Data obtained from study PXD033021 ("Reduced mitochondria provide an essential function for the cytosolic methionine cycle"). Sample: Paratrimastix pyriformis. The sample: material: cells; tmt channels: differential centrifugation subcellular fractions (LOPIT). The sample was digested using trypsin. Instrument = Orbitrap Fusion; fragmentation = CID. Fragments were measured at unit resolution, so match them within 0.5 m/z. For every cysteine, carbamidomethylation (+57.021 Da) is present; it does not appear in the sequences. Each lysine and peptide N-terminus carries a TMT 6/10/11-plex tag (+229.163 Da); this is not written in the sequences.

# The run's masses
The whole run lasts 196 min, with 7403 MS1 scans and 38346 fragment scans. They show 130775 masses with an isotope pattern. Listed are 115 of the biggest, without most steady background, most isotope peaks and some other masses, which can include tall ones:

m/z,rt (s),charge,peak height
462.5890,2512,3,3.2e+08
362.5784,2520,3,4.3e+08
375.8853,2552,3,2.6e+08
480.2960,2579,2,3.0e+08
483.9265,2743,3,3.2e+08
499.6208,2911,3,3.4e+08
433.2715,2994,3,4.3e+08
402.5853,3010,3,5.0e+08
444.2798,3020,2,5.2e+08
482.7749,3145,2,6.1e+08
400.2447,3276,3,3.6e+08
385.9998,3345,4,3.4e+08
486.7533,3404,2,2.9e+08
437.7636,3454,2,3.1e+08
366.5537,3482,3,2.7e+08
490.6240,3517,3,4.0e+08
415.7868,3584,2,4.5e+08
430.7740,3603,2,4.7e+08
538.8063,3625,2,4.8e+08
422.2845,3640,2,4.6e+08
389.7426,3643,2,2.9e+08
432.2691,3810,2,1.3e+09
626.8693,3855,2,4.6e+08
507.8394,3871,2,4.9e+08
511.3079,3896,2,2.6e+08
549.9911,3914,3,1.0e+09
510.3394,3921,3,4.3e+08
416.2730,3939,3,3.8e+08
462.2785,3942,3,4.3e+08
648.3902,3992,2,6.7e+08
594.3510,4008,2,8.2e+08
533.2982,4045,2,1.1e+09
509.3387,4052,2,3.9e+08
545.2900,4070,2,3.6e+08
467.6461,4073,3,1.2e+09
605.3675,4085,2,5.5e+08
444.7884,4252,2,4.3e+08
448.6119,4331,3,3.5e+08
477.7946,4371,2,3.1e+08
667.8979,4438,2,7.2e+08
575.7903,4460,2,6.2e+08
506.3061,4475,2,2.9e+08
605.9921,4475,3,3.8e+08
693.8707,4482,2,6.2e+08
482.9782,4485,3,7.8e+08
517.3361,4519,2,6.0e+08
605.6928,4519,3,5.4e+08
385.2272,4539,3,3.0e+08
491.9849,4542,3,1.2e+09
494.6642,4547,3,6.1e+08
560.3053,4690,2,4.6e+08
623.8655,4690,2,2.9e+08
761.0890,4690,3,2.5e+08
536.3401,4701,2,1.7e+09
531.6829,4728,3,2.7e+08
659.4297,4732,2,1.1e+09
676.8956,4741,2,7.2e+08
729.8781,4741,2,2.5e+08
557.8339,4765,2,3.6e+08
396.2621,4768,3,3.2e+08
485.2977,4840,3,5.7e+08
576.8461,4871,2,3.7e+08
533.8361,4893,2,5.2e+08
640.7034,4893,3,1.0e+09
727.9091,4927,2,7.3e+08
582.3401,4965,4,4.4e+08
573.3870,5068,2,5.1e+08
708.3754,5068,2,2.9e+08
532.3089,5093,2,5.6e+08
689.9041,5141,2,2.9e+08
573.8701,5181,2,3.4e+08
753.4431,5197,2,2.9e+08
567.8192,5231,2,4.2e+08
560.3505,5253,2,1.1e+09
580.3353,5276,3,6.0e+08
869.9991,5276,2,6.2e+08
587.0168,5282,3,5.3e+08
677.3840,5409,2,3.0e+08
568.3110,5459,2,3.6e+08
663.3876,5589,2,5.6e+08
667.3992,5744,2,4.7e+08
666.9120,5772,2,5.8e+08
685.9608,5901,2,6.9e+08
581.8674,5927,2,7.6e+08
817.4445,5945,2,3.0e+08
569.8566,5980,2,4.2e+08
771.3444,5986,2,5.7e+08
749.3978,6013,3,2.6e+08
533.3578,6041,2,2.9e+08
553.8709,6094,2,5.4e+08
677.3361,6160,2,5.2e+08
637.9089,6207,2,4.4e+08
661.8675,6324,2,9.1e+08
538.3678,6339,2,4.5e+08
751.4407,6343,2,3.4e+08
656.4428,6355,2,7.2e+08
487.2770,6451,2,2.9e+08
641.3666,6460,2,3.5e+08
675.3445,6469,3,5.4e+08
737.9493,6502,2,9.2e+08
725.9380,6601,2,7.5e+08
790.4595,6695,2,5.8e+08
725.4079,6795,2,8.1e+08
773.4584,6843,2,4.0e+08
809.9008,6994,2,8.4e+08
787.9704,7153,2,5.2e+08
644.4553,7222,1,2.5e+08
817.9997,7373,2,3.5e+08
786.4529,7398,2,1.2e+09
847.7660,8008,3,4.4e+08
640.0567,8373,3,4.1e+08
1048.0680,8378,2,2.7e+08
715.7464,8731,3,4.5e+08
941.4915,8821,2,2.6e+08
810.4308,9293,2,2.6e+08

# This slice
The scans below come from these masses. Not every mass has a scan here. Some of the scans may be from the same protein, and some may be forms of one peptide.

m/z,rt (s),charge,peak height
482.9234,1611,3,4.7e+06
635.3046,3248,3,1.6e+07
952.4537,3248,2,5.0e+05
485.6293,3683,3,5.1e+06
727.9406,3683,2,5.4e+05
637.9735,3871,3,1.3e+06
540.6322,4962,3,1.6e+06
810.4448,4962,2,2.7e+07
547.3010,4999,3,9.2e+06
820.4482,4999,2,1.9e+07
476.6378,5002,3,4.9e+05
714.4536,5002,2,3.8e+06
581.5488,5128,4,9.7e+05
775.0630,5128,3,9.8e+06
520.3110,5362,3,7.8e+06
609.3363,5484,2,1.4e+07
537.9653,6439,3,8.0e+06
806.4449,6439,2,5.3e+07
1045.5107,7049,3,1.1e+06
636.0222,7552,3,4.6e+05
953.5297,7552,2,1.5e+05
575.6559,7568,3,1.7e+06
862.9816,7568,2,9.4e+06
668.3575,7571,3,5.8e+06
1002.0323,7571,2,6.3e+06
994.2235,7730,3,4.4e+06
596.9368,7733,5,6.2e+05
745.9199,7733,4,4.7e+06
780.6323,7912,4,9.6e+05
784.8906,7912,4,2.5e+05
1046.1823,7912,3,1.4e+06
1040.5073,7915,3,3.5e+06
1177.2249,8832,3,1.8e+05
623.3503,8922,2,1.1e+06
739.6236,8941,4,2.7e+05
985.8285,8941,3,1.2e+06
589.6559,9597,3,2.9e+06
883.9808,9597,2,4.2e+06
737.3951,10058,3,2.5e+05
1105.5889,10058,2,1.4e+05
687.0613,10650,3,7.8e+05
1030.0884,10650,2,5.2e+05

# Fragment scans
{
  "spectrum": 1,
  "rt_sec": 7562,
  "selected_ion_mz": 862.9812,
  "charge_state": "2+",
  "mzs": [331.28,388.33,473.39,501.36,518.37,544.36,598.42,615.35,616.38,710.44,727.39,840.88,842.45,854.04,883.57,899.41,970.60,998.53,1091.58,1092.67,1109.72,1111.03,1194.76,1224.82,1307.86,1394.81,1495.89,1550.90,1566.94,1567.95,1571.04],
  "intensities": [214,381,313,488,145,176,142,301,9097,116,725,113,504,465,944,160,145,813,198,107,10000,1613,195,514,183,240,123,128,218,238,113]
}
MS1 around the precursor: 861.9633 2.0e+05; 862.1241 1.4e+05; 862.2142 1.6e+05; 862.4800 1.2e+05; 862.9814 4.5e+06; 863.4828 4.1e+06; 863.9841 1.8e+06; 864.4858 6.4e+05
Peak identities: 727.39 (y6) | 883.57 (y8) | 1109.72 (y10) | 1224.82 (y11) | 1394.81 (y13) | 331.28 (b1) | 388.33 (b2) | 501.36 (b3) | 616.38 (b4) | 842.45 (b6) | 998.53 (b8) | 1194.76 (b10) | 1307.86 (b11) | 1550.90 (b13) | 710.44 (y6-NH3) | 598.42 (b4-H2O) | 473.39 (a3) | 854.04 (parent-H2O++)
Ranked matches:
  TGIDPEGVPVIGWR - 0.99
Source protein: EGF-like domain-containing protein (PAPYR_5007, A0ABQ8UNW8)

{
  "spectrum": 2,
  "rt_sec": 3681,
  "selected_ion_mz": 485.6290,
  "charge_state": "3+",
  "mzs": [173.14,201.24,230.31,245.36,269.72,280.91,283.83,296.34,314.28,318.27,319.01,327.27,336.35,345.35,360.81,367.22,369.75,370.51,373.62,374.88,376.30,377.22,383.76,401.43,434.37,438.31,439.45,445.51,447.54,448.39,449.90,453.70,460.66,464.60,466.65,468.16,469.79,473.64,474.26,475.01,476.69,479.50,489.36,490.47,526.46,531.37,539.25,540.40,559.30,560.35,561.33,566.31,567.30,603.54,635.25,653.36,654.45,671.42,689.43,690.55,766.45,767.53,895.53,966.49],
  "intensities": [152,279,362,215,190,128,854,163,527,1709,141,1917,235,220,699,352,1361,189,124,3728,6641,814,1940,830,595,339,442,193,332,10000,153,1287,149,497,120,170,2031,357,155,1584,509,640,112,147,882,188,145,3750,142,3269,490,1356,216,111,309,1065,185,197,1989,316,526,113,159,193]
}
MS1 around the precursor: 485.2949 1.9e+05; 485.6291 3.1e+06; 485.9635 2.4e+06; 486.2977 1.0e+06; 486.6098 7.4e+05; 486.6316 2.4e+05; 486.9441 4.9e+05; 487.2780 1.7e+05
Peak identities: 376.30 (y1) | 245.36 (y2++) | 560.35 (y3) | 689.43 (y4) | 345.35 (y4++) | 367.22 (b1) | 438.31 (b2) | 566.31 (b3) | 283.83 (b3++) | 653.36 (b4) | 327.27 (b4++) | 766.45 (b5) | 383.76 (b5++) | 448.39 (b6++) | 966.49 (b7) | 540.40 (b8++) | 336.35 (y4-H2O++) | 635.25 (b4-H2O) | 318.27 (b4-H2O++) | 374.88 (b5-H2O++) | 475.01 (b7-H2O++) | 377.22 (y1 isotope) | 561.33 (y3 isotope) | 567.30 (b3 isotope) | 654.45 (b4 isotope) | 690.55 (y4 isotope) | 767.53 (b5 isotope)
Ranked matches:
  HAQSLEALK - 0.99
Source protein: PDI protein A prpA (PAPYR_5356, A0ABQ8UHW5)

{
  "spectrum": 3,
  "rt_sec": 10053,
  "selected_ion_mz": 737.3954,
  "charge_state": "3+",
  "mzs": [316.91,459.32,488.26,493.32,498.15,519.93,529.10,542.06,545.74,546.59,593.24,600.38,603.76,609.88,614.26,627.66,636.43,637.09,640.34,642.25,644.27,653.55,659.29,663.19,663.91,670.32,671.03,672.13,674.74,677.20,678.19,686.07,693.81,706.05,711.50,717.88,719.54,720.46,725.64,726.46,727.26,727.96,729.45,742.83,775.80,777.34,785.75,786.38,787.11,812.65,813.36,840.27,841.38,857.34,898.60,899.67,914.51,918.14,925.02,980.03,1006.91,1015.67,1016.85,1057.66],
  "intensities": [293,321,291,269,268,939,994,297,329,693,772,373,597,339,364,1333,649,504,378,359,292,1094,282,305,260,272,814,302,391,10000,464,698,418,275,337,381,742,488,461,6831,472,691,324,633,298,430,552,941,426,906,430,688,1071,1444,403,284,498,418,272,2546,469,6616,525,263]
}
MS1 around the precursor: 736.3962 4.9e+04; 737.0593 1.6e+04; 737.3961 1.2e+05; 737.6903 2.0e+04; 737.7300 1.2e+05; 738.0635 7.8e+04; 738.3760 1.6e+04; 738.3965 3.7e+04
Peak identities: 498.15 (y4) | 640.34 (y6) | 840.27 (y8) | 600.38 (b4) | 898.60 (b7) | 529.10 (b9++) | 786.38 (b14++) | 857.34 (b16++) | 980.03 (b18++) | 627.66 (b11-H2O++) | 677.20 (b12-H2O++) | 812.65 (b15-H2O++) | 459.32 (a3) | 899.67 (b7 isotope)
Ranked matches:
  ASVLGQLSAQSVLSAANMAY - 0.90
Source protein: EGF-like domain-containing protein (PAPYR_5007, A0ABQ8UNW8)

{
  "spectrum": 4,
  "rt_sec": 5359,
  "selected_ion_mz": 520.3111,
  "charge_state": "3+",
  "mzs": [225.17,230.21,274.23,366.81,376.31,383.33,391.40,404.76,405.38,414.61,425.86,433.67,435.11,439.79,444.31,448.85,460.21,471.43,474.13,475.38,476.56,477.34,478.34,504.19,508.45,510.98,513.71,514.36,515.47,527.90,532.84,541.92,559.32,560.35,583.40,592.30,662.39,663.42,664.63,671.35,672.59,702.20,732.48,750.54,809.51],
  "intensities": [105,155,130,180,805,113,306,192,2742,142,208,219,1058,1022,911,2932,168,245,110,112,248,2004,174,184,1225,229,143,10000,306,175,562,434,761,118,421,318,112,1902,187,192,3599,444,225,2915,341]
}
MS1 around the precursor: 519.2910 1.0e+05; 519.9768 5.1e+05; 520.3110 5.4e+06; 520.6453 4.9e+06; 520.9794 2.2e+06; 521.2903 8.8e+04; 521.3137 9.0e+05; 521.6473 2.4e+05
Peak identities: 376.31 (y1) | 477.34 (y2) | 663.42 (y3) | 750.54 (y4) | 444.31 (y5++) | 559.32 (b3) | 672.59 (b4) | 809.51 (b5) | 405.38 (b5++) | 448.85 (b6++) | 592.30 (b8++) | 732.48 (y4-H2O) | 439.79 (b6-H2O++) | 532.84 (b7-H2O++) | 583.40 (b8-H2O++) | 514.36 (parent-H2O+++) | 478.34 (y2 isotope) | 560.35 (b3 isotope)
Ranked matches:
  VMVIHSWTK - 0.99
Source protein: Histidinol-phosphate aminotransferase (PAPYR_5272, A0ABQ8UK18)

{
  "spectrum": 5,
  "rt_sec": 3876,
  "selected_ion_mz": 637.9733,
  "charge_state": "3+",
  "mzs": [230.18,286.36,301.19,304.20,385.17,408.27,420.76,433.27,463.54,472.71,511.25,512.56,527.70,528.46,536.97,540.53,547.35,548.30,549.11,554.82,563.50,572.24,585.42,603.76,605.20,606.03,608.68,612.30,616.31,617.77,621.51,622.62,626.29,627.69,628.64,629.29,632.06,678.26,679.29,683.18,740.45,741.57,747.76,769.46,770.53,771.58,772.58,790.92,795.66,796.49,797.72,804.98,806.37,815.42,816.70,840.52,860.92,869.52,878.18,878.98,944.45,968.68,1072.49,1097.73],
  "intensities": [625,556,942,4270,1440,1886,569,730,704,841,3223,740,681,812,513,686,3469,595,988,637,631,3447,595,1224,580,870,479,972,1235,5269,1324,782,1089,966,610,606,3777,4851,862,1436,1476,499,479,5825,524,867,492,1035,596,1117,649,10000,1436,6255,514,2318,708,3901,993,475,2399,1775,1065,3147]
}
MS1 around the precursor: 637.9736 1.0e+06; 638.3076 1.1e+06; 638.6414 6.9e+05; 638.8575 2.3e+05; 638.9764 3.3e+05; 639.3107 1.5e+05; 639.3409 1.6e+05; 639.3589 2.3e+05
Peak identities: 304.20 (y2) | 433.27 (y3) | 547.35 (y4) | 678.26 (y5) | 815.42 (y6) | 408.27 (y6++) | 944.45 (y7) | 472.71 (y7++) | 1072.49 (y8) | 536.97 (y8++) | 572.24 (y9++) | 806.37 (y13++) | 301.19 (b1) | 511.25 (b3) | 769.46 (b5) | 840.52 (b6) | 968.68 (b7) | 1097.73 (b8) | 617.77 (b9++) | 740.45 (b11++) | 804.98 (b12++) | 869.52 (b13++) | 540.53 (b8-H2O++) | 632.06 (parent-H2O+++) | 548.30 (y4 isotope) | 679.29 (y5 isotope) | 770.53 (b5 isotope)
Ranked matches:
  APIEEAQEHMNEER - 0.99
Source protein: RING finger protein (PAPYR_6009, A0ABQ8UGF1)

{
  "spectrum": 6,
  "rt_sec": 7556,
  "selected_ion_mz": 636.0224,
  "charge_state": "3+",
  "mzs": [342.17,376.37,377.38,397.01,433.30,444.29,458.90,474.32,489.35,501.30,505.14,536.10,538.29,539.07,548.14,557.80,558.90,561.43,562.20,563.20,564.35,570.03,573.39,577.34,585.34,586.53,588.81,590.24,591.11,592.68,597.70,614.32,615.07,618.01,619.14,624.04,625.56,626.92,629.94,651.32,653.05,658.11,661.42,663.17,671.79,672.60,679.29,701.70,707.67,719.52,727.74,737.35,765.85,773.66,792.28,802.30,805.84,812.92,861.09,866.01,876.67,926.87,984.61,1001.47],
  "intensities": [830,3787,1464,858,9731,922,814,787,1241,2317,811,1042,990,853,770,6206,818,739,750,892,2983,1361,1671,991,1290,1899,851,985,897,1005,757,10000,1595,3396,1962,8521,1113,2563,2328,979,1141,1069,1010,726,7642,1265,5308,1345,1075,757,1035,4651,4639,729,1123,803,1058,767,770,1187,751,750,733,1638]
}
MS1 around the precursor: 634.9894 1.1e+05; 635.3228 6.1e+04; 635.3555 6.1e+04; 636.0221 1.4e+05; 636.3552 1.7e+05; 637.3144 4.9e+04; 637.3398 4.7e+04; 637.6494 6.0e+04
Peak identities: 376.37 (y1) | 433.30 (y2) | 564.35 (y3) | 679.29 (y4) | 792.28 (y5) | 1001.47 (b7) | 501.30 (b7++) | 557.80 (b8++) | 614.32 (b9++) | 671.79 (b10++) | 737.35 (b11++) | 765.85 (b12++)
Ranked matches:
  QQGFDPVLIDMGK - 0.99
Source protein: Hydrogenase (PAPYR_8532, A0ABQ8UAG0)

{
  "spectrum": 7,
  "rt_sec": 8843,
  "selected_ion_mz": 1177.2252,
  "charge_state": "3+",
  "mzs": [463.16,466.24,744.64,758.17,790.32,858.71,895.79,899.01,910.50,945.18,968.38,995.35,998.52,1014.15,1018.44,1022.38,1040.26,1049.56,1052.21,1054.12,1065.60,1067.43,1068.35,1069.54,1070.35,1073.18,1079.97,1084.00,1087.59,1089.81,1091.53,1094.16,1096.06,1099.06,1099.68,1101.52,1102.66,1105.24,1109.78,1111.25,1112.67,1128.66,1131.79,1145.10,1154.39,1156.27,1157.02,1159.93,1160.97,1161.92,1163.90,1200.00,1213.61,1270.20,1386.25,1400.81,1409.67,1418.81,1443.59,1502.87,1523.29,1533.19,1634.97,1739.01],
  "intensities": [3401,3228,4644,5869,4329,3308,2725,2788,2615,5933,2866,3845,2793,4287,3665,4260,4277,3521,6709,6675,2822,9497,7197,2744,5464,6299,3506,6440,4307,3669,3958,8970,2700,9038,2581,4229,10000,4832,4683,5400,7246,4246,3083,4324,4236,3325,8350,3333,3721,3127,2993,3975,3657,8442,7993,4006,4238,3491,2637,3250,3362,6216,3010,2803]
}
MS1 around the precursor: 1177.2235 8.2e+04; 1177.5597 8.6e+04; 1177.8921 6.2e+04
Peak identities: nothing assigned
Ranked matches: unassigned

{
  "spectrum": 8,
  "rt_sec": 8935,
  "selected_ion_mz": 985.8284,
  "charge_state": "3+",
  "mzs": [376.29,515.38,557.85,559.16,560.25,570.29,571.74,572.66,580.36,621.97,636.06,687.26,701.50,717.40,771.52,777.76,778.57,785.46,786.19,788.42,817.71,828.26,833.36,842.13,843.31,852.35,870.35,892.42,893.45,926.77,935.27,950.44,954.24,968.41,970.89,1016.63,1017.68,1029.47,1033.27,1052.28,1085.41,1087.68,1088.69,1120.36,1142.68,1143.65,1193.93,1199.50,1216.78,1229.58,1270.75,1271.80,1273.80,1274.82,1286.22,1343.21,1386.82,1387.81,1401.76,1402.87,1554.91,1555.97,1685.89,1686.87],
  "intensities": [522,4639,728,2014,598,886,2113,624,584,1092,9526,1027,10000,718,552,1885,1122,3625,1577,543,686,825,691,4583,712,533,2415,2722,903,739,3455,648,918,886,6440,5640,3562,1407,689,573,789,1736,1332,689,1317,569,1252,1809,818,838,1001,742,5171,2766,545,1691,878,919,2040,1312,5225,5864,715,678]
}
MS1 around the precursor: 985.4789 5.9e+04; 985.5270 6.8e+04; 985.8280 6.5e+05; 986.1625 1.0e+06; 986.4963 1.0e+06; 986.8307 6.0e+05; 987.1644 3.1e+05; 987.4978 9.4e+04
Peak identities: 570.29 (y5) | 717.40 (y6) | 788.42 (y7) | 1016.63 (y9) | 1087.68 (y10) | 1216.78 (y11) | 1273.80 (y12) | 1386.82 (y13) | 1554.91 (y15) | 777.76 (y15++) | 1685.89 (y16) | 1199.50 (y22++) | 892.42 (b6) | 1029.47 (b7) | 515.38 (b7++) | 1142.68 (b8) | 571.74 (b8++) | 1270.75 (b9) | 636.06 (b9++) | 1401.76 (b10) | 701.50 (b10++) | 785.46 (b12++) | 842.13 (b13++) | 870.35 (b14++) | 935.27 (b15++) | 970.89 (b16++) | 1120.36 (b19++) | 1193.93 (b20++) | 1229.58 (b21++) | 771.52 (y7-NH3) | 893.45 (b6 isotope) | 1017.68 (y9 isotope) | 1088.69 (y10 isotope) | 1143.65 (b8 isotope) | 1271.80 (b9 isotope) | 1274.82 (y12 isotope) | 1387.81 (y13 isotope) | 1402.87 (b10 isotope) | 1555.97 (y15 isotope) | 1686.87 (y16 isotope)
Ranked matches:
  DVDFGEHIQMPALGEAPMAFALNPR - 0.99
Source protein: PDI protein A prpA (PAPYR_5356, A0ABQ8UHW5)

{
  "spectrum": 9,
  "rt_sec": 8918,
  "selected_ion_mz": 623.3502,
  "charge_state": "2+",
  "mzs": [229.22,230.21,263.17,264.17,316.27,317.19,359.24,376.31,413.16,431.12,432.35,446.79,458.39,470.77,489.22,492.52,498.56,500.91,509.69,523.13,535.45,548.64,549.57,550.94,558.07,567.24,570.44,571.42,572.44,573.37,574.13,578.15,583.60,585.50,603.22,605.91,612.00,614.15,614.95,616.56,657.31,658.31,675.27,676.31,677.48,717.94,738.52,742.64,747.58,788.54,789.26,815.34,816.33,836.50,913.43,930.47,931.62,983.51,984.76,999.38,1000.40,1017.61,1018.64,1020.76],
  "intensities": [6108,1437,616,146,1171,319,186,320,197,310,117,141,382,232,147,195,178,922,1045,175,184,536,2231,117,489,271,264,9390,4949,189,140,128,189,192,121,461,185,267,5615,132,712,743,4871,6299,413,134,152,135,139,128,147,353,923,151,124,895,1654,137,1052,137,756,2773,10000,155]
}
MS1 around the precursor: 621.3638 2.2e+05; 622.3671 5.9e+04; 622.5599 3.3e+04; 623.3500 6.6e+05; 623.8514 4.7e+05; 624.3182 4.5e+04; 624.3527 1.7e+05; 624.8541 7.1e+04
Peak identities: 229.22 (y2) | 316.27 (y3) | 431.12 (y4) | 675.27 (y6) | 458.39 (b2) | 571.42 (b3) | 930.47 (b6) | 1017.61 (b7) | 657.31 (y6-H2O)
Ranked matches:
  EVIPFDSPL - 0.99
Source protein: Histidinol-phosphate aminotransferase (PAPYR_5272, A0ABQ8UK18)

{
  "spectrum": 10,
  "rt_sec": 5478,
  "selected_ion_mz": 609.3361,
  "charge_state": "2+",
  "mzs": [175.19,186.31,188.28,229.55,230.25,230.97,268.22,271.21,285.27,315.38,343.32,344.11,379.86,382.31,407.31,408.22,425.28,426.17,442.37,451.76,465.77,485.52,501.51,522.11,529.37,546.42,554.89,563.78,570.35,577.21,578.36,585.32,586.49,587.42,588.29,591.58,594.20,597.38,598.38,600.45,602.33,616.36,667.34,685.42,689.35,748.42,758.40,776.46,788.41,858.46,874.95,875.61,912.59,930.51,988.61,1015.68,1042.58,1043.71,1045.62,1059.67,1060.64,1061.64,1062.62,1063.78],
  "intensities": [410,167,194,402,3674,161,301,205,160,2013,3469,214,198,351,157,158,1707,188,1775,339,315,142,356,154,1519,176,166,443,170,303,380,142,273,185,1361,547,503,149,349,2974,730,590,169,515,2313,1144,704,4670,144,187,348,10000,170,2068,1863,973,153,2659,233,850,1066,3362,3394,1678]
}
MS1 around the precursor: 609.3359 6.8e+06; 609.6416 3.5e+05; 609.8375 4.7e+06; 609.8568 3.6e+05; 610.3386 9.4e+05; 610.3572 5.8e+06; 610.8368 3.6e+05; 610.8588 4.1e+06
Peak identities: 175.19 (y1) | 442.37 (y4) | 602.33 (y5) | 689.35 (y6) | 875.61 (y7) | 343.32 (b1) | 529.37 (b2) | 616.36 (b3) | 776.46 (b4) | 930.51 (b6) | 1043.71 (b7) | 271.21 (y2-NH3) | 425.28 (y4-NH3) | 598.38 (b3-H2O) | 758.40 (b4-H2O) | 315.38 (a1) | 501.51 (a2) | 588.29 (a3) | 748.42 (a4) | 1015.68 (a7) | 600.45 (parent-H2O++) | 426.17 (y4-NH3 isotope)
Ranked matches:
  IWSCPGLR - 0.99
Source protein: Histidinol-phosphate aminotransferase (PAPYR_5272, A0ABQ8UK18)

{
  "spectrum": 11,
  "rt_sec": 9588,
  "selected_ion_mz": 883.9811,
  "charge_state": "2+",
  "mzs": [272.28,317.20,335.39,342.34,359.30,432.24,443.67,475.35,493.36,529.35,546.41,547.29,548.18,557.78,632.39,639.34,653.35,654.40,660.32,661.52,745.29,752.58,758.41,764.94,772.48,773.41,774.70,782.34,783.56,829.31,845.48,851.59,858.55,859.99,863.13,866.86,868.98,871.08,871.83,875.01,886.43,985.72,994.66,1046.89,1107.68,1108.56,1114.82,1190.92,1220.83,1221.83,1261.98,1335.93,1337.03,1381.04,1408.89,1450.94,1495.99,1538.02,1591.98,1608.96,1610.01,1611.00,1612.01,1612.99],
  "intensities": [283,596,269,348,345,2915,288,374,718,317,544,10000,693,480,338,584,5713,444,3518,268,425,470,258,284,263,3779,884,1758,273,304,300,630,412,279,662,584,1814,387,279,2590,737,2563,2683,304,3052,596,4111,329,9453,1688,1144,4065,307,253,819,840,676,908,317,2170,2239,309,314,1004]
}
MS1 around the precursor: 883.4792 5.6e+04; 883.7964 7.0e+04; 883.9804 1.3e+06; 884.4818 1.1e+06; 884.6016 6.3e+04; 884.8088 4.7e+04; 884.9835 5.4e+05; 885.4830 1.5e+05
Peak identities: 272.28 (y2) | 359.30 (y3) | 653.35 (y5) | 782.34 (y6) | 994.66 (y8) | 1107.68 (y9) | 1220.83 (y10) | 1335.93 (y11) | 1450.94 (y12) | 317.20 (b1) | 432.24 (b2) | 547.29 (b3) | 660.32 (b4) | 773.41 (b5) | 886.43 (b6) | 985.72 (b7) | 1114.82 (b8) | 1261.98 (b9) | 1408.89 (b10) | 1495.99 (b11) | 342.34 (y3-NH3) | 529.35 (b3-H2O) | 632.39 (a4) | 858.55 (a6) | 875.01 (parent-H2O++) | 548.18 (b3 isotope) | 654.40 (y5 isotope) | 661.52 (b4 isotope) | 1108.56 (y9 isotope) | 1221.83 (y10 isotope) | 1337.03 (y11 isotope)
Ranked matches:
  SDDIILVEFFSPR - 0.99
Source protein: PDI protein A prpA (PAPYR_5356, A0ABQ8UHW5)

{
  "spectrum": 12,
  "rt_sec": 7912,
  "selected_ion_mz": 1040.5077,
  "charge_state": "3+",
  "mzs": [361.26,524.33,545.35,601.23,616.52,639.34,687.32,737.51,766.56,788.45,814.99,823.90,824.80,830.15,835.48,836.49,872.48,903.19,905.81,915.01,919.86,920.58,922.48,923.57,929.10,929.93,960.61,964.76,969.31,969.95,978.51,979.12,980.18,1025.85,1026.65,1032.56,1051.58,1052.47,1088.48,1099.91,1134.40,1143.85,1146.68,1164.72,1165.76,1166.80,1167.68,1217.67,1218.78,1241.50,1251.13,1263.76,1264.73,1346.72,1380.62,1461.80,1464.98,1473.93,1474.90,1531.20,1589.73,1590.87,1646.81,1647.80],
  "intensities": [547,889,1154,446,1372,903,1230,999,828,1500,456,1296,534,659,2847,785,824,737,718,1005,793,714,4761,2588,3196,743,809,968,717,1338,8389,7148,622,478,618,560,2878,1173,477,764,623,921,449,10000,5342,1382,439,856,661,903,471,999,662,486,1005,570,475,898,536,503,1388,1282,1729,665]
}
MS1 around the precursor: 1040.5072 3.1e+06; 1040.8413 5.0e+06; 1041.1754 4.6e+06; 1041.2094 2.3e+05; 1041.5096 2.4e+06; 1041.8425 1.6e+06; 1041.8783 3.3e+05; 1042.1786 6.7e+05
Peak identities: 361.26 (y3) | 524.33 (y4) | 639.34 (y5) | 835.48 (y7) | 922.48 (y8) | 1051.58 (y9) | 1164.72 (y10) | 1263.76 (y11) | 1473.93 (y13) | 737.51 (y13++) | 830.15 (y15++) | 545.35 (b3) | 616.52 (b4) | 687.32 (b5) | 788.45 (b6) | 960.61 (b8) | 1088.48 (b10) | 1346.72 (b12) | 1461.80 (b13) | 1589.73 (b14) | 1646.81 (b15) | 823.90 (b15++) | 872.48 (b16++) | 929.10 (b17++) | 978.51 (b18++) | 1241.50 (b23++) | 1380.62 (b25++) | 1146.68 (y10-H2O) | 814.99 (b15-H2O++) | 836.49 (y7 isotope) | 923.57 (y8 isotope) | 1052.47 (y9 isotope) | 1165.76 (y10 isotope) | 1264.73 (y11 isotope) | 1474.90 (y13 isotope) | 1590.87 (b14 isotope) | 1647.80 (b15 isotope)
Ranked matches:
  SPMAATN[Deamidated]GAGEEDQGPLVIESPVDYSVR - 0.95
Source protein: CUB domain-containing protein (PAPYR_7370, A0ABQ8UIV4)

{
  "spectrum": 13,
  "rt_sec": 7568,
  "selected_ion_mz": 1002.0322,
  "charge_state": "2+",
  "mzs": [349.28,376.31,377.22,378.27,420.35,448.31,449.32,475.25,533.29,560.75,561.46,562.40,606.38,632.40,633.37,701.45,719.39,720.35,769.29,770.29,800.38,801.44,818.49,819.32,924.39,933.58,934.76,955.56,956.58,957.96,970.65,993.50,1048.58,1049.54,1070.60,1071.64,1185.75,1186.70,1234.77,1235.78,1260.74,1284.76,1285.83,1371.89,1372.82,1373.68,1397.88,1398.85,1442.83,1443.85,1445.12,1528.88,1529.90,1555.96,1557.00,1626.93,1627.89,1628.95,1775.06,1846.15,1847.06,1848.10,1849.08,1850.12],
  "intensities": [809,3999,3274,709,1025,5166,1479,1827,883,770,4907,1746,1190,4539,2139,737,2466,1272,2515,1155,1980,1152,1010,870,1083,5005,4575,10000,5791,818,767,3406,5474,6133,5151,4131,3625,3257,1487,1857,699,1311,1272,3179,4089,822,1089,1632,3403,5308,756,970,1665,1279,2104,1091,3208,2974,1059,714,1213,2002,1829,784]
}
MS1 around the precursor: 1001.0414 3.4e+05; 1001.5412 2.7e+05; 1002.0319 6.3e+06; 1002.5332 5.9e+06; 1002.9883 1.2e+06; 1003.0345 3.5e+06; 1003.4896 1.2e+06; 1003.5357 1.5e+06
Peak identities: 376.31 (y1) | 475.25 (y2) | 606.38 (y3) | 955.56 (y6) | 1070.60 (y7) | 1185.75 (y8) | 1284.76 (y9) | 1371.89 (y10) | 1442.83 (y11) | 1555.96 (y12) | 1626.93 (y13) | 448.31 (b2) | 561.46 (b3) | 632.40 (b4) | 719.39 (b5) | 818.49 (b6) | 933.58 (b7) | 1048.58 (b8) | 1234.77 (b10) | 1397.88 (b11) | 1528.88 (b12) | 1627.89 (b13) | 701.45 (b5-H2O) | 800.38 (b6-H2O) | 349.28 (a1) | 420.35 (a2) | 533.29 (a3) | 769.29 (y4 or y12-H2O++) | 993.50 (parent-H2O++) | 449.32 (b2 isotope) | 562.40 (b3 isotope) | 633.37 (b4 isotope) | 720.35 (b5 isotope) | 801.44 (b6-H2O isotope) | 956.58 (y6 isotope) | 1071.64 (y7 isotope) | 1186.70 (y8 isotope) | 1285.83 (y9 isotope) | 1628.95 (b13 isotope)
Ranked matches:
  FAIASVDDGEYMVK - 0.99
Source protein: Histidinol-phosphate aminotransferase (PAPYR_5272, A0ABQ8UK18)

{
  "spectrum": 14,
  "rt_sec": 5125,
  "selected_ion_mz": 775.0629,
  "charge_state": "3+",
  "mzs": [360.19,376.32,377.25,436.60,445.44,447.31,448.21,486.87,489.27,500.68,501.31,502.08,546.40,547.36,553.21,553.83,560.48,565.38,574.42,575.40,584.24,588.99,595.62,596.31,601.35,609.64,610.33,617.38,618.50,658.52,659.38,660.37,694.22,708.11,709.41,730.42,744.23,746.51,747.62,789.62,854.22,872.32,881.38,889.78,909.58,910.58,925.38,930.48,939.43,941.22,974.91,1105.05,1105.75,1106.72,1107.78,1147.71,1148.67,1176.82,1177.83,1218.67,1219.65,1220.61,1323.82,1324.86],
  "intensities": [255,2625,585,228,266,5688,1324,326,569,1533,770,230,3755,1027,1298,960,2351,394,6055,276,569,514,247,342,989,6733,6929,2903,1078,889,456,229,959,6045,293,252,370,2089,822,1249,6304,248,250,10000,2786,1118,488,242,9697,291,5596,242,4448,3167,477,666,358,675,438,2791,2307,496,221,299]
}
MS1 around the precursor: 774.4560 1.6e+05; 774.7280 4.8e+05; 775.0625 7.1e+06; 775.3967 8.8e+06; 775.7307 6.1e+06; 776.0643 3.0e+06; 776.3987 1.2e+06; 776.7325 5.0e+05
Peak identities: 376.32 (y1) | 447.31 (y2) | 546.40 (y3) | 617.38 (y4) | 746.51 (y5) | 909.58 (y6) | 1105.75 (y8) | 553.21 (y8++) | 1176.82 (y9) | 588.99 (y9++) | 1323.82 (y10) | 584.24 (b3) | 744.23 (b4) | 872.32 (b5) | 500.68 (b6++) | 574.42 (b7++) | 1218.67 (b8) | 609.64 (b8++) | 658.52 (b9++) | 708.11 (b10++) | 789.62 (b11++) | 854.22 (b12++) | 889.78 (b13++) | 974.91 (b15++) | 939.43 (b14++ or y14++) | 377.25 (y1 isotope) | 448.21 (y2 isotope) | 547.36 (y3 isotope) | 618.50 (y4 isotope) | 747.62 (y5 isotope) | 910.58 (y6 isotope) | 1106.72 (y8 isotope) | 1177.83 (y9 isotope) | 1219.65 (b8 isotope)
Ranked matches:
  CGHCQQFAPVYEAVAK - 0.99
Source protein: PDI protein A prpA (PAPYR_5356, A0ABQ8UHW5)

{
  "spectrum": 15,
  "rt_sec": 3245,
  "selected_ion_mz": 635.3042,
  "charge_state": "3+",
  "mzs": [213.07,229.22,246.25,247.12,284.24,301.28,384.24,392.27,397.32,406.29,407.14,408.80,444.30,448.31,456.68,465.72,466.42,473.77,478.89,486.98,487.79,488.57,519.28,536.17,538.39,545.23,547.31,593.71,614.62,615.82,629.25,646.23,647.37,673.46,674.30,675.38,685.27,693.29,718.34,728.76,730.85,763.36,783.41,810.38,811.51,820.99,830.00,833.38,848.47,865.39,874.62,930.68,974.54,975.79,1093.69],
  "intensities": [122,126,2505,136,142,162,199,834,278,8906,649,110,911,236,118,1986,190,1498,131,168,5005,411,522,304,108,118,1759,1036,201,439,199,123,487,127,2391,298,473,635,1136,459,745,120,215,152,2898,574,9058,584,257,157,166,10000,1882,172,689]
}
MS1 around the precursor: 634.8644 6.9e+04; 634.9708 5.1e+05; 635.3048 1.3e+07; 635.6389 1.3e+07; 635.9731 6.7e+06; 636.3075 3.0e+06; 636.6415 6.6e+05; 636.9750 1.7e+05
Peak identities: 246.25 (y2) | 448.31 (y4) | 519.28 (y5) | 647.37 (y6) | 718.34 (y7) | 833.38 (y8) | 465.72 (y9++) | 547.31 (y10++) | 615.82 (y11++) | 730.85 (y13++) | 444.30 (b2) | 674.30 (b4) | 811.51 (b5) | 406.29 (b5++) | 974.54 (b6) | 536.17 (b7++) | 593.71 (b8++) | 693.29 (b10++) | 728.76 (b11++) | 830.00 (b13++) | 820.99 (b13-H2O++) | 487.79 (b6++ or y13+++) | 675.38 (b4 isotope)
Ranked matches:
  VDTEHYPDAQASDAR - 0.99
Source protein: Histidinol-phosphate aminotransferase (PAPYR_5272, A0ABQ8UK18)

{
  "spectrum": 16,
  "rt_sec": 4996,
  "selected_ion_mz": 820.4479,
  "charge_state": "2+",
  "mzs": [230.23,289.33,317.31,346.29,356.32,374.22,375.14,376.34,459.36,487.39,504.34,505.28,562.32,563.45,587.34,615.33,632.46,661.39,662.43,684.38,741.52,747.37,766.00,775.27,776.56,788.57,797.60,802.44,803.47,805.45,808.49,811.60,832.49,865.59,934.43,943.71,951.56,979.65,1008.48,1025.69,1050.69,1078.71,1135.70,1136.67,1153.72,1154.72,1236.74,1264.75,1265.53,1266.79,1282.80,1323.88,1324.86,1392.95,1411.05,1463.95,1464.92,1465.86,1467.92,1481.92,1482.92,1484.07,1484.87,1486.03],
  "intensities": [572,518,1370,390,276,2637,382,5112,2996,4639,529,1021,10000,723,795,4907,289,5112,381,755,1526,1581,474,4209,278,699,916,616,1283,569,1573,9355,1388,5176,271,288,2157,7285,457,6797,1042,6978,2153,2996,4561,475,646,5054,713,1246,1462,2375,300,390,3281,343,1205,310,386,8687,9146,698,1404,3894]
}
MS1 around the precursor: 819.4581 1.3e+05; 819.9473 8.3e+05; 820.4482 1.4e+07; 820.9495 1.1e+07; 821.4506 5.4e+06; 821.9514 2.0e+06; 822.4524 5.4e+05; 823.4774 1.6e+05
Peak identities: 376.34 (y1) | 505.28 (y2) | 562.32 (y3) | 661.39 (y4) | 808.49 (y5) | 865.59 (y6) | 1025.69 (y7) | 1153.72 (y8) | 1266.79 (y9) | 1323.88 (y10) | 317.31 (b1) | 374.22 (b2) | 487.39 (b3) | 615.33 (b4) | 775.27 (b5) | 832.49 (b6) | 979.65 (b7) | 1078.71 (b8) | 1135.70 (b9) | 1264.75 (b10) | 1008.48 (y7-NH3) | 504.34 (y7-H2O++) | 1136.67 (y8-NH3) | 356.32 (b2-H2O) | 289.33 (a1) | 346.29 (a2) | 459.36 (a3) | 587.34 (a4) | 951.56 (a7) | 1050.69 (a8) | 1236.74 (a10) | 811.60 (parent-H2O++) | 375.14 (b2 isotope) | 563.45 (y3 isotope) | 1154.72 (y8 isotope) | 1324.86 (y10 isotope)
Ranked matches:
  SGIQCGFVGEK - 0.99
Source protein: PDI protein A prpA (PAPYR_5356, A0ABQ8UHW5)

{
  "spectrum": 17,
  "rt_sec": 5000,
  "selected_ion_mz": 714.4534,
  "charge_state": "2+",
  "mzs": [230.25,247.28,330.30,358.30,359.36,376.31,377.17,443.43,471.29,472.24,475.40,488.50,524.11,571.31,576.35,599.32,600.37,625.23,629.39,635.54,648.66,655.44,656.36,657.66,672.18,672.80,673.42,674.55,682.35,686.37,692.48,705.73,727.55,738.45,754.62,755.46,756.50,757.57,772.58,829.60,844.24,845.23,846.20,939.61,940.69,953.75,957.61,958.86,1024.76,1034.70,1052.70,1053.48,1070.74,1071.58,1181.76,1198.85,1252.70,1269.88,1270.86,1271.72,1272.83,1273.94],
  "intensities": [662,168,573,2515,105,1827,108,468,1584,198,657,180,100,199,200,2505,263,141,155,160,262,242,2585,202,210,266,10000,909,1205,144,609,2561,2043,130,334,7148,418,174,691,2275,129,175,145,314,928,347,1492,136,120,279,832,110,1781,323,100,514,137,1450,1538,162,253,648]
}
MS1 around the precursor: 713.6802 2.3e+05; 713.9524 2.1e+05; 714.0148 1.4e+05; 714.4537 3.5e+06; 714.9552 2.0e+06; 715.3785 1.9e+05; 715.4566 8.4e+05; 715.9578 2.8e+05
Peak identities: 376.31 (y1) | 475.40 (y2) | 673.42 (y4) | 772.58 (y5) | 829.60 (y6) | 957.61 (y7) | 1070.74 (y8) | 358.30 (b1) | 471.29 (b2) | 599.32 (b3) | 656.36 (b4) | 755.46 (b5) | 953.75 (b7) | 1052.70 (b8) | 655.44 (y4-H2O) | 754.62 (y5-H2O) | 939.61 (y7-H2O) | 940.69 (y7-NH3) | 1034.70 (b8-H2O) | 330.30 (a1) | 443.43 (a2) | 727.55 (a5) | 705.73 (parent-H2O++) | 377.17 (y1 isotope) | 472.24 (b2 isotope) | 600.37 (b3 isotope) | 674.55 (y4 isotope) | 756.50 (b5 isotope) | 1071.58 (y8 isotope)
Ranked matches:
  QIQGVPTVK - 0.99
Source protein: PDI protein A prpA (PAPYR_5356, A0ABQ8UHW5)

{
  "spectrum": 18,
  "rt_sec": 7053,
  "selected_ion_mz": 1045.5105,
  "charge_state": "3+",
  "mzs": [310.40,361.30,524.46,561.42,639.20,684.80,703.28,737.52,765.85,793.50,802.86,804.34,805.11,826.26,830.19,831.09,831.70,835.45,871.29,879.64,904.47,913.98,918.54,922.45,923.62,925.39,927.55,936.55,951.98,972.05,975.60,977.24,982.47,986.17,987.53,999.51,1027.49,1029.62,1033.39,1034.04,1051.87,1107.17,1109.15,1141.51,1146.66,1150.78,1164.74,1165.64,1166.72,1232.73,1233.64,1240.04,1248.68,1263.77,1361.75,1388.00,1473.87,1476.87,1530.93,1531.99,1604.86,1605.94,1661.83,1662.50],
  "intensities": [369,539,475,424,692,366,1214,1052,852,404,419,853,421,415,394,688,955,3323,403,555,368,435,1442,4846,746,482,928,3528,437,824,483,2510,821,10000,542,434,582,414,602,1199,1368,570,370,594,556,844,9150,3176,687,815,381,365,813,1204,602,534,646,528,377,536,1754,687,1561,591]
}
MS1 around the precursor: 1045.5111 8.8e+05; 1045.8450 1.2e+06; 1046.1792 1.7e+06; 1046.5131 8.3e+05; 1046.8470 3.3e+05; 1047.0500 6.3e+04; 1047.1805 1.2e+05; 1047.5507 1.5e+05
Against scan 12, the neutral mass is about 15.01 Da heavier. Shared peaks include scan 12's y7, y8, y9, y10, y11, y13, y13++ and y15++. Moved by the same mass: that scan's b8 to 975.60, b12 to 1361.75, b13 to 1476.87, b14 to 1604.86, b15 to 1661.83.
Peak identities: 361.30 (y3) | 524.46 (y4) | 639.20 (y5) | 835.45 (y7) | 922.45 (y8) | 1051.87 (y9) | 1164.74 (y10) | 1263.77 (y11) | 1473.87 (y13) | 737.52 (y13++) | 1530.93 (y14) | 765.85 (y14++) | 830.19 (y15++) | 951.98 (y17++) | 1109.15 (y21++) | 561.42 (b3) | 703.28 (b5) | 804.34 (b6) | 918.54 (b7) | 975.60 (b8) | 1232.73 (b11) | 1361.75 (b12) | 1476.87 (b13) | 1604.86 (b14) | 802.86 (b14++) | 1661.83 (b15) | 831.70 (b15++) | 936.55 (b17++) | 986.17 (b18++) | 1107.17 (b20++) | 1150.78 (b21++) | 1248.68 (b23++) | 1388.00 (b25++) | 904.47 (y8-H2O) | 1146.66 (y10-H2O) | 1029.62 (b9-NH3) | 927.55 (b17-H2O++) | 977.24 (b18-H2O++) | 923.62 (y8 isotope) | 1165.64 (y10 isotope) | 1233.64 (b11 isotope) | 1605.94 (b14 isotope)
Ranked matches:
  SPM[Oxidation]AATNGAGEEDQGPLVIESPVDYSVR - 0.99
Source protein: CUB domain-containing protein (PAPYR_7370, A0ABQ8UIV4)

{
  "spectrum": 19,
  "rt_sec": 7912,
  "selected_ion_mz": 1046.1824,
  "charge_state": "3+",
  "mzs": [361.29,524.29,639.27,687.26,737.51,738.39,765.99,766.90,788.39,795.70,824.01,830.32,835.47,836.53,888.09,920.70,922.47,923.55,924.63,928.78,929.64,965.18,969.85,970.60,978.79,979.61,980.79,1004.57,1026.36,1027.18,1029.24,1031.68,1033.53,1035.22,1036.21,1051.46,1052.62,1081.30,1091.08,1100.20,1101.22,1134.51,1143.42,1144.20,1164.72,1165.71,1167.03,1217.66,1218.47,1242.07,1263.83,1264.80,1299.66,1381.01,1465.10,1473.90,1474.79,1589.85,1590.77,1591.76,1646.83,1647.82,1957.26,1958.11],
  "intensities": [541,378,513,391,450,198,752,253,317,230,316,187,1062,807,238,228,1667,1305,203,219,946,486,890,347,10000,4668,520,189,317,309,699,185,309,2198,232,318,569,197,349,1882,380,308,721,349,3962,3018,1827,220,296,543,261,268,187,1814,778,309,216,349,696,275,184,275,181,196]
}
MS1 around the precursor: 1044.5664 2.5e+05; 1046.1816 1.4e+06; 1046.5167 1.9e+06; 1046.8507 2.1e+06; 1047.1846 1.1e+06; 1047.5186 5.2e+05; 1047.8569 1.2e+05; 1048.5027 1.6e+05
Peak identities: 361.29 (y3) | 524.29 (y4) | 639.27 (y5) | 835.47 (y7) | 922.47 (y8) | 1051.46 (y9) | 1164.72 (y10) | 1263.83 (y11) | 1473.90 (y13) | 737.51 (y13++) | 765.99 (y14++) | 1100.20 (y21-H2O++) | 1165.71 (y10 isotope) | 1474.79 (y13 isotope)
Ranked matches:
  SPM[Oxidation]AATNGAGEEDQGPLVIESPVDYSVR with an M+2 precursor - 0.85
Source protein: CUB domain-containing protein (PAPYR_7370, A0ABQ8UIV4)

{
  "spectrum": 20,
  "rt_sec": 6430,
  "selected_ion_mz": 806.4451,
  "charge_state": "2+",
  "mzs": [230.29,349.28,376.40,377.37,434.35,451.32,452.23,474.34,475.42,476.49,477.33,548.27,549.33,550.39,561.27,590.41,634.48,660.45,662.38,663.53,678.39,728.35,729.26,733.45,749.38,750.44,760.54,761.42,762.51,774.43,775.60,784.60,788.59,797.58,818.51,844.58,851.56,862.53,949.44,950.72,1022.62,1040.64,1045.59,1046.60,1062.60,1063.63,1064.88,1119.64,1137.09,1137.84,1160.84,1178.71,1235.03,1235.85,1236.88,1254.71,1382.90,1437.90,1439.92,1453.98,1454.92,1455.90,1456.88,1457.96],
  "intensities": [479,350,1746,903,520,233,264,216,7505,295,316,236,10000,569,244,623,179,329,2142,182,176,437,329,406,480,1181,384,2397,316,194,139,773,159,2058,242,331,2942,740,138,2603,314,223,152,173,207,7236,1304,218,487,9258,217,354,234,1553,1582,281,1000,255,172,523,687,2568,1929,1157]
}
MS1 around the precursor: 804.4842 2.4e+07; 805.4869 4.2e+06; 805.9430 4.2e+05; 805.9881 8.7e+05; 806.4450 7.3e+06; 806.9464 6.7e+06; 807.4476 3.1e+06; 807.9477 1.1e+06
Peak identities: 376.40 (y1) | 475.42 (y2) | 590.41 (y3) | 750.44 (y4) | 851.56 (y5) | 950.72 (y6) | 1063.63 (y7) | 1178.71 (y8) | 1235.85 (y9) | 434.35 (b2) | 549.33 (b3) | 662.38 (b4) | 761.42 (b5) | 862.53 (b6) | 1022.62 (b7) | 1137.84 (b8) | 1236.88 (b9) | 1045.59 (y7-H2O) | 1160.84 (y8-H2O) | 844.58 (b6-H2O) | 1119.64 (b8-H2O) | 349.28 (a1) | 797.58 (parent-H2O++) | 476.49 (y2 isotope) | 550.39 (b3 isotope) | 663.53 (b4 isotope) | 762.51 (b5 isotope)
Ranked matches:
  FGDIVTCDVK - 0.99
Source protein: Serine/arginine-rich splicing factor RS2Z32 (PAPYR_9212, A0ABQ8U912)

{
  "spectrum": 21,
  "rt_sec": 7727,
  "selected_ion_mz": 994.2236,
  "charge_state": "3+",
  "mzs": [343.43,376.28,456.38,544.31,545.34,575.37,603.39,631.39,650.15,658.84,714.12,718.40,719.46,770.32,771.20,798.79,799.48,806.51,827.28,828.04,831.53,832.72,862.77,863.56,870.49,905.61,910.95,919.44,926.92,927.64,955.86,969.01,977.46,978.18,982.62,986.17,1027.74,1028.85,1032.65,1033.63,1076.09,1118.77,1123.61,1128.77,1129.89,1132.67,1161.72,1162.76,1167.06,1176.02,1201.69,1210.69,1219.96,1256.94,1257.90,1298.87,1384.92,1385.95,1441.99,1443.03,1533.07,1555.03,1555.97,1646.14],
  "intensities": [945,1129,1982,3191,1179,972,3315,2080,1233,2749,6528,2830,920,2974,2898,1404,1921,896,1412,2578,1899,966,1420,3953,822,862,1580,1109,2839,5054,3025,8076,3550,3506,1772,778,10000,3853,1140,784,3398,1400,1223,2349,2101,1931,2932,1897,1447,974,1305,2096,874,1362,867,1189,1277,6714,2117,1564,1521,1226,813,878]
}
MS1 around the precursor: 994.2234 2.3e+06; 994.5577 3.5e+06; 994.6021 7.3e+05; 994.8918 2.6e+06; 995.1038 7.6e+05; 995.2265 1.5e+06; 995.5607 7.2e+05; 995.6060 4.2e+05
Peak identities: 376.28 (y1) | 544.31 (y3) | 631.39 (y4) | 718.40 (y5) | 831.53 (y6) | 1027.74 (y8) | 1128.77 (y9) | 1256.94 (y10) | 1384.92 (y12) | 1441.99 (y13) | 1555.03 (y14) | 910.95 (y16++) | 806.51 (b5) | 919.44 (b6) | 1032.65 (b7) | 1298.87 (b9) | 650.15 (b9++) | 714.12 (b10++) | 926.92 (b15++) | 977.46 (b16++) | 1176.02 (b20++) | 1161.72 (b8 or y20++) | 719.46 (y5 isotope) | 832.72 (y6 isotope) | 1028.85 (y8 isotope) | 1033.63 (b7 isotope) | 1129.89 (y9 isotope) | 1257.90 (y10 isotope) | 1443.03 (y13 isotope) | 1555.97 (y14 isotope)
Ranked matches:
  DVTNFLLEHQLGGAQTPVLSSPAK - 0.99
Source protein: PDI protein A prpA (PAPYR_5356, A0ABQ8UHW5)

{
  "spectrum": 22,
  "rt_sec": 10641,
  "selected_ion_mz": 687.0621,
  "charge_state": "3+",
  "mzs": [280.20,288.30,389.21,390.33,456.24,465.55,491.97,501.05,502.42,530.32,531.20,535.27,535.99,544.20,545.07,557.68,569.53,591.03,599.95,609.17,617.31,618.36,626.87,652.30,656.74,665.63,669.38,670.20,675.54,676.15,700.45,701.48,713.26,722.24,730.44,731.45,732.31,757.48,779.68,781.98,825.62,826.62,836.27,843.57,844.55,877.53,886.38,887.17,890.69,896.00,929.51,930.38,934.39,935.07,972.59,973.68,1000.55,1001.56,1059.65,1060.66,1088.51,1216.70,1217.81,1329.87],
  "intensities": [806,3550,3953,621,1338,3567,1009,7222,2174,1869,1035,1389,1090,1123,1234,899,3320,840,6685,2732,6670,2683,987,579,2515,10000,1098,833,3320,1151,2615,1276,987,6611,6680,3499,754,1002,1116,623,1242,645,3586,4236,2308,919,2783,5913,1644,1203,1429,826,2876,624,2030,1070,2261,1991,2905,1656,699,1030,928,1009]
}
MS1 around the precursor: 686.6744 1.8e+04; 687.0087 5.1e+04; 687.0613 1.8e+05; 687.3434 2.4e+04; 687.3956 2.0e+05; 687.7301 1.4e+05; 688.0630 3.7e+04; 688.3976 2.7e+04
Peak identities: 288.30 (y2) | 389.21 (y3) | 502.42 (y4) | 617.31 (y5) | 730.44 (y6) | 843.57 (y7) | 972.59 (y8) | 1059.65 (y9) | 530.32 (y9++) | 652.30 (y12++) | 569.53 (b3) | 700.45 (b4) | 757.48 (b5) | 929.51 (b7) | 1000.55 (b8) | 501.05 (b8++) | 544.20 (b9++) | 1216.70 (b10) | 609.17 (b10++) | 1329.87 (b11) | 665.63 (b11++) | 722.24 (b12++) | 779.68 (b13++) | 836.27 (b14++) | 886.38 (b15++) | 825.62 (y7-H2O) | 491.97 (b8-H2O++) | 599.95 (b10-H2O++) | 877.53 (b15-H2O++) | 390.33 (y3 isotope) | 618.36 (y5 isotope) | 701.48 (b4 isotope) | 731.45 (y6 isotope) | 930.38 (b7 isotope) | 973.68 (y8 isotope) | 1060.66 (y9 isotope) | 1217.81 (b10 isotope)
Ranked matches:
  LILMGN[Deamidated]GASELIDLTIR - 0.95
Source protein: Histidinol-phosphate aminotransferase (PAPYR_5272, A0ABQ8UK18)

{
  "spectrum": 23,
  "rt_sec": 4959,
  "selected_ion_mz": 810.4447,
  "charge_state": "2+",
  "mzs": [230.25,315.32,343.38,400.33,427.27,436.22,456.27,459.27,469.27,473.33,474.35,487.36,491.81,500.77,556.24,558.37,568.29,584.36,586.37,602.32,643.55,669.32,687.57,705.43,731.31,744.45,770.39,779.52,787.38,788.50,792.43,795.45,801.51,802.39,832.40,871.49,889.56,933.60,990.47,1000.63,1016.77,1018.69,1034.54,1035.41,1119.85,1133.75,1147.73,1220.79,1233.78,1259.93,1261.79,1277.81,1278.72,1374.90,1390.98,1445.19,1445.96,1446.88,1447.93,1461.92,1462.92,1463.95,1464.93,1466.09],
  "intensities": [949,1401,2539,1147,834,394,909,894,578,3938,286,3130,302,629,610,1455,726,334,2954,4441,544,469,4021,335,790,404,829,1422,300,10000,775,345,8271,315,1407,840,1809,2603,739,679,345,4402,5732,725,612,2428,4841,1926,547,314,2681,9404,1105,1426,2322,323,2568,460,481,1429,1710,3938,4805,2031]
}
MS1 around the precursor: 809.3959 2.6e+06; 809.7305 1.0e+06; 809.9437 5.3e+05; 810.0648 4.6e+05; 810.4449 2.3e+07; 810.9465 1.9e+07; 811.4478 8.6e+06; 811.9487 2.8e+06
Peak identities: 473.33 (y4) | 602.32 (y5) | 731.31 (y6) | 832.40 (y7) | 933.60 (y8) | 1034.54 (y9) | 1133.75 (y10) | 1220.79 (y11) | 1277.81 (y12) | 343.38 (b1) | 400.33 (b2) | 487.36 (b3) | 586.37 (b4) | 687.57 (b5) | 788.50 (b6) | 889.56 (b7) | 1018.69 (b8) | 1147.73 (b9) | 1261.79 (b10) | 1374.90 (b11) | 1445.96 (b12) | 456.27 (y4-NH3) | 584.36 (y5-H2O) | 1016.77 (y9-H2O) | 1259.93 (y12-H2O) | 469.27 (b3-H2O) | 568.29 (b4-H2O) | 770.39 (b6-H2O) | 871.49 (b7-H2O) | 1000.63 (b8-H2O) | 315.32 (a1) | 459.27 (a3) | 1119.85 (a9) | 1233.78 (a10) | 558.37 (a4 or y10-H2O++) | 801.51 (parent-H2O++) | 474.35 (y4 isotope) | 1035.41 (y9 isotope) | 1278.72 (y12 isotope) | 1446.88 (b12 isotope)
Ranked matches:
  LGSVTTTEENIAR - 0.99
Source protein: Histidinol-phosphate aminotransferase (PAPYR_5272, A0ABQ8UK18)

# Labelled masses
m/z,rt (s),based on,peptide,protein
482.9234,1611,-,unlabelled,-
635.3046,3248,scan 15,VDTEHYPDAQASDAR,Histidinol-phosphate aminotransferase (A0ABQ8UK18)
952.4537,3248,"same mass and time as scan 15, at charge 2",VDTEHYPDAQASDAR,Histidinol-phosphate aminotransferase (A0ABQ8UK18)
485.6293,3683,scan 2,HAQSLEALK,PDI protein A prpA (A0ABQ8UHW5)
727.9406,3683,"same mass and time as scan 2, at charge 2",HAQSLEALK,PDI protein A prpA (A0ABQ8UHW5)
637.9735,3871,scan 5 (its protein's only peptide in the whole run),APIEEAQEHMNEER,RING finger protein (A0ABQ8UGF1) (rests on one peptide)
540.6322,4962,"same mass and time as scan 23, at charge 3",LGSVTTTEENIAR,Histidinol-phosphate aminotransferase (A0ABQ8UK18)
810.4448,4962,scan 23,LGSVTTTEENIAR,Histidinol-phosphate aminotransferase (A0ABQ8UK18)
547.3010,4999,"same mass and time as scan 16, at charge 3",SGIQCGFVGEK,PDI protein A prpA (A0ABQ8UHW5)
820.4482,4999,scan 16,SGIQCGFVGEK,PDI protein A prpA (A0ABQ8UHW5)
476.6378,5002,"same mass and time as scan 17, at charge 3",QIQGVPTVK,PDI protein A prpA (A0ABQ8UHW5)
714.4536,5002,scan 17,QIQGVPTVK,PDI protein A prpA (A0ABQ8UHW5)
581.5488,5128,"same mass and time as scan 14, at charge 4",CGHCQQFAPVYEAVAK,PDI protein A prpA (A0ABQ8UHW5)
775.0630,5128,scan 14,CGHCQQFAPVYEAVAK,PDI protein A prpA (A0ABQ8UHW5)
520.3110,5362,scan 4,VMVIHSWTK,Histidinol-phosphate aminotransferase (A0ABQ8UK18)
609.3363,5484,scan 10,IWSCPGLR,Histidinol-phosphate aminotransferase (A0ABQ8UK18)
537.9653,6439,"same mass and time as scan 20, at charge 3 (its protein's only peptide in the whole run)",FGDIVTCDVK,Serine/arginine-rich splicing factor RS2Z32 (A0ABQ8U912) (rests on one peptide)
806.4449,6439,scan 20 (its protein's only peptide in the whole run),FGDIVTCDVK,Serine/arginine-rich splicing factor RS2Z32 (A0ABQ8U912) (rests on one peptide)
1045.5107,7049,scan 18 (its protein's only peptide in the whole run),SPM[Oxidation]AATNGAGEEDQGPLVIESPVDYSVR,CUB domain-containing protein (A0ABQ8UIV4) (rests on one peptide)
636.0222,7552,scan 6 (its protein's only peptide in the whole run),QQGFDPVLIDMGK,Hydrogenase (A0ABQ8UAG0) (rests on one peptide)
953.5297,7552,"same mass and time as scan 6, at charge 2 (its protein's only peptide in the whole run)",QQGFDPVLIDMGK,Hydrogenase (A0ABQ8UAG0) (rests on one peptide)
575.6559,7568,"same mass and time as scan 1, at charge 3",TGIDPEGVPVIGWR,EGF-like domain-containing protein (A0ABQ8UNW8)
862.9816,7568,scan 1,TGIDPEGVPVIGWR,EGF-like domain-containing protein (A0ABQ8UNW8)
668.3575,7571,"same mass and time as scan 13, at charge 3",FAIASVDDGEYMVK,Histidinol-phosphate aminotransferase (A0ABQ8UK18)
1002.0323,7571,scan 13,FAIASVDDGEYMVK,Histidinol-phosphate aminotransferase (A0ABQ8UK18)
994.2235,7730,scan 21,DVTNFLLEHQLGGAQTPVLSSPAK,PDI protein A prpA (A0ABQ8UHW5)
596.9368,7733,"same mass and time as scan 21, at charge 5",DVTNFLLEHQLGGAQTPVLSSPAK,PDI protein A prpA (A0ABQ8UHW5)
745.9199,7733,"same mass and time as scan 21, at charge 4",DVTNFLLEHQLGGAQTPVLSSPAK,PDI protein A prpA (A0ABQ8UHW5)
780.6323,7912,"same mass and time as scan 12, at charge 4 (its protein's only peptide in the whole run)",SPMAATN[Deamidated]GAGEEDQGPLVIESPVDYSVR,CUB domain-containing protein (A0ABQ8UIV4) (rests on one peptide)
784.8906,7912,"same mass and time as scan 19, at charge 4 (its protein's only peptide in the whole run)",SPM[Oxidation]AATNGAGEEDQGPLVIESPVDYSVR with an M+2 precursor,CUB domain-containing protein (A0ABQ8UIV4) (rests on one peptide)
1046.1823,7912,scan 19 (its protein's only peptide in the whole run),SPM[Oxidation]AATNGAGEEDQGPLVIESPVDYSVR with an M+2 precursor,CUB domain-containing protein (A0ABQ8UIV4) (rests on one peptide)
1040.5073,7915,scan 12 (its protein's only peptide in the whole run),SPMAATN[Deamidated]GAGEEDQGPLVIESPVDYSVR,CUB domain-containing protein (A0ABQ8UIV4) (rests on one peptide)
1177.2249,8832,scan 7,unlabelled,-
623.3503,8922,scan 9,EVIPFDSPL,Histidinol-phosphate aminotransferase (A0ABQ8UK18)
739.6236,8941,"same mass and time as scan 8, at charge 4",DVDFGEHIQMPALGEAPMAFALNPR,PDI protein A prpA (A0ABQ8UHW5)
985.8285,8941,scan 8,DVDFGEHIQMPALGEAPMAFALNPR,PDI protein A prpA (A0ABQ8UHW5)
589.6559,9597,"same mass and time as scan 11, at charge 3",SDDIILVEFFSPR,PDI protein A prpA (A0ABQ8UHW5)
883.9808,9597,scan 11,SDDIILVEFFSPR,PDI protein A prpA (A0ABQ8UHW5)
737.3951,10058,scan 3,ASVLGQLSAQSVLSAANMAY,EGF-like domain-containing protein (A0ABQ8UNW8)
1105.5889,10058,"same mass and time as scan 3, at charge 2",ASVLGQLSAQSVLSAANMAY,EGF-like domain-containing protein (A0ABQ8UNW8)
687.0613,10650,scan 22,LILMGN[Deamidated]GASELIDLTIR,Histidinol-phosphate aminotransferase (A0ABQ8UK18)
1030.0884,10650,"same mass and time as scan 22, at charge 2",LILMGN[Deamidated]GASELIDLTIR,Histidinol-phosphate aminotransferase (A0ABQ8UK18)

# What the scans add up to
- Scans 1 and 3: 2 peptides of EGF-like domain-containing protein (PAPYR_5007, A0ABQ8UNW8). These scans cover residues 255-268 and 447-466 of its 684 residues.
- Scans 2, 8, 11, 14, 16, 17 and 21: 7 peptides of PDI protein A prpA (PAPYR_5356, A0ABQ8UHW5). These scans cover residues 47-75, 119-127, 147-170, 206-225 and 399-423 of its 474 residues.
- Scans 4, 9, 10, 13, 15, 22 and 23: 7 peptides of Histidinol-phosphate aminotransferase (PAPYR_5272, A0ABQ8UK18). These scans cover residues 51-65, 79-95, 123-131, 195-224 and 241-254 of its 370 residues.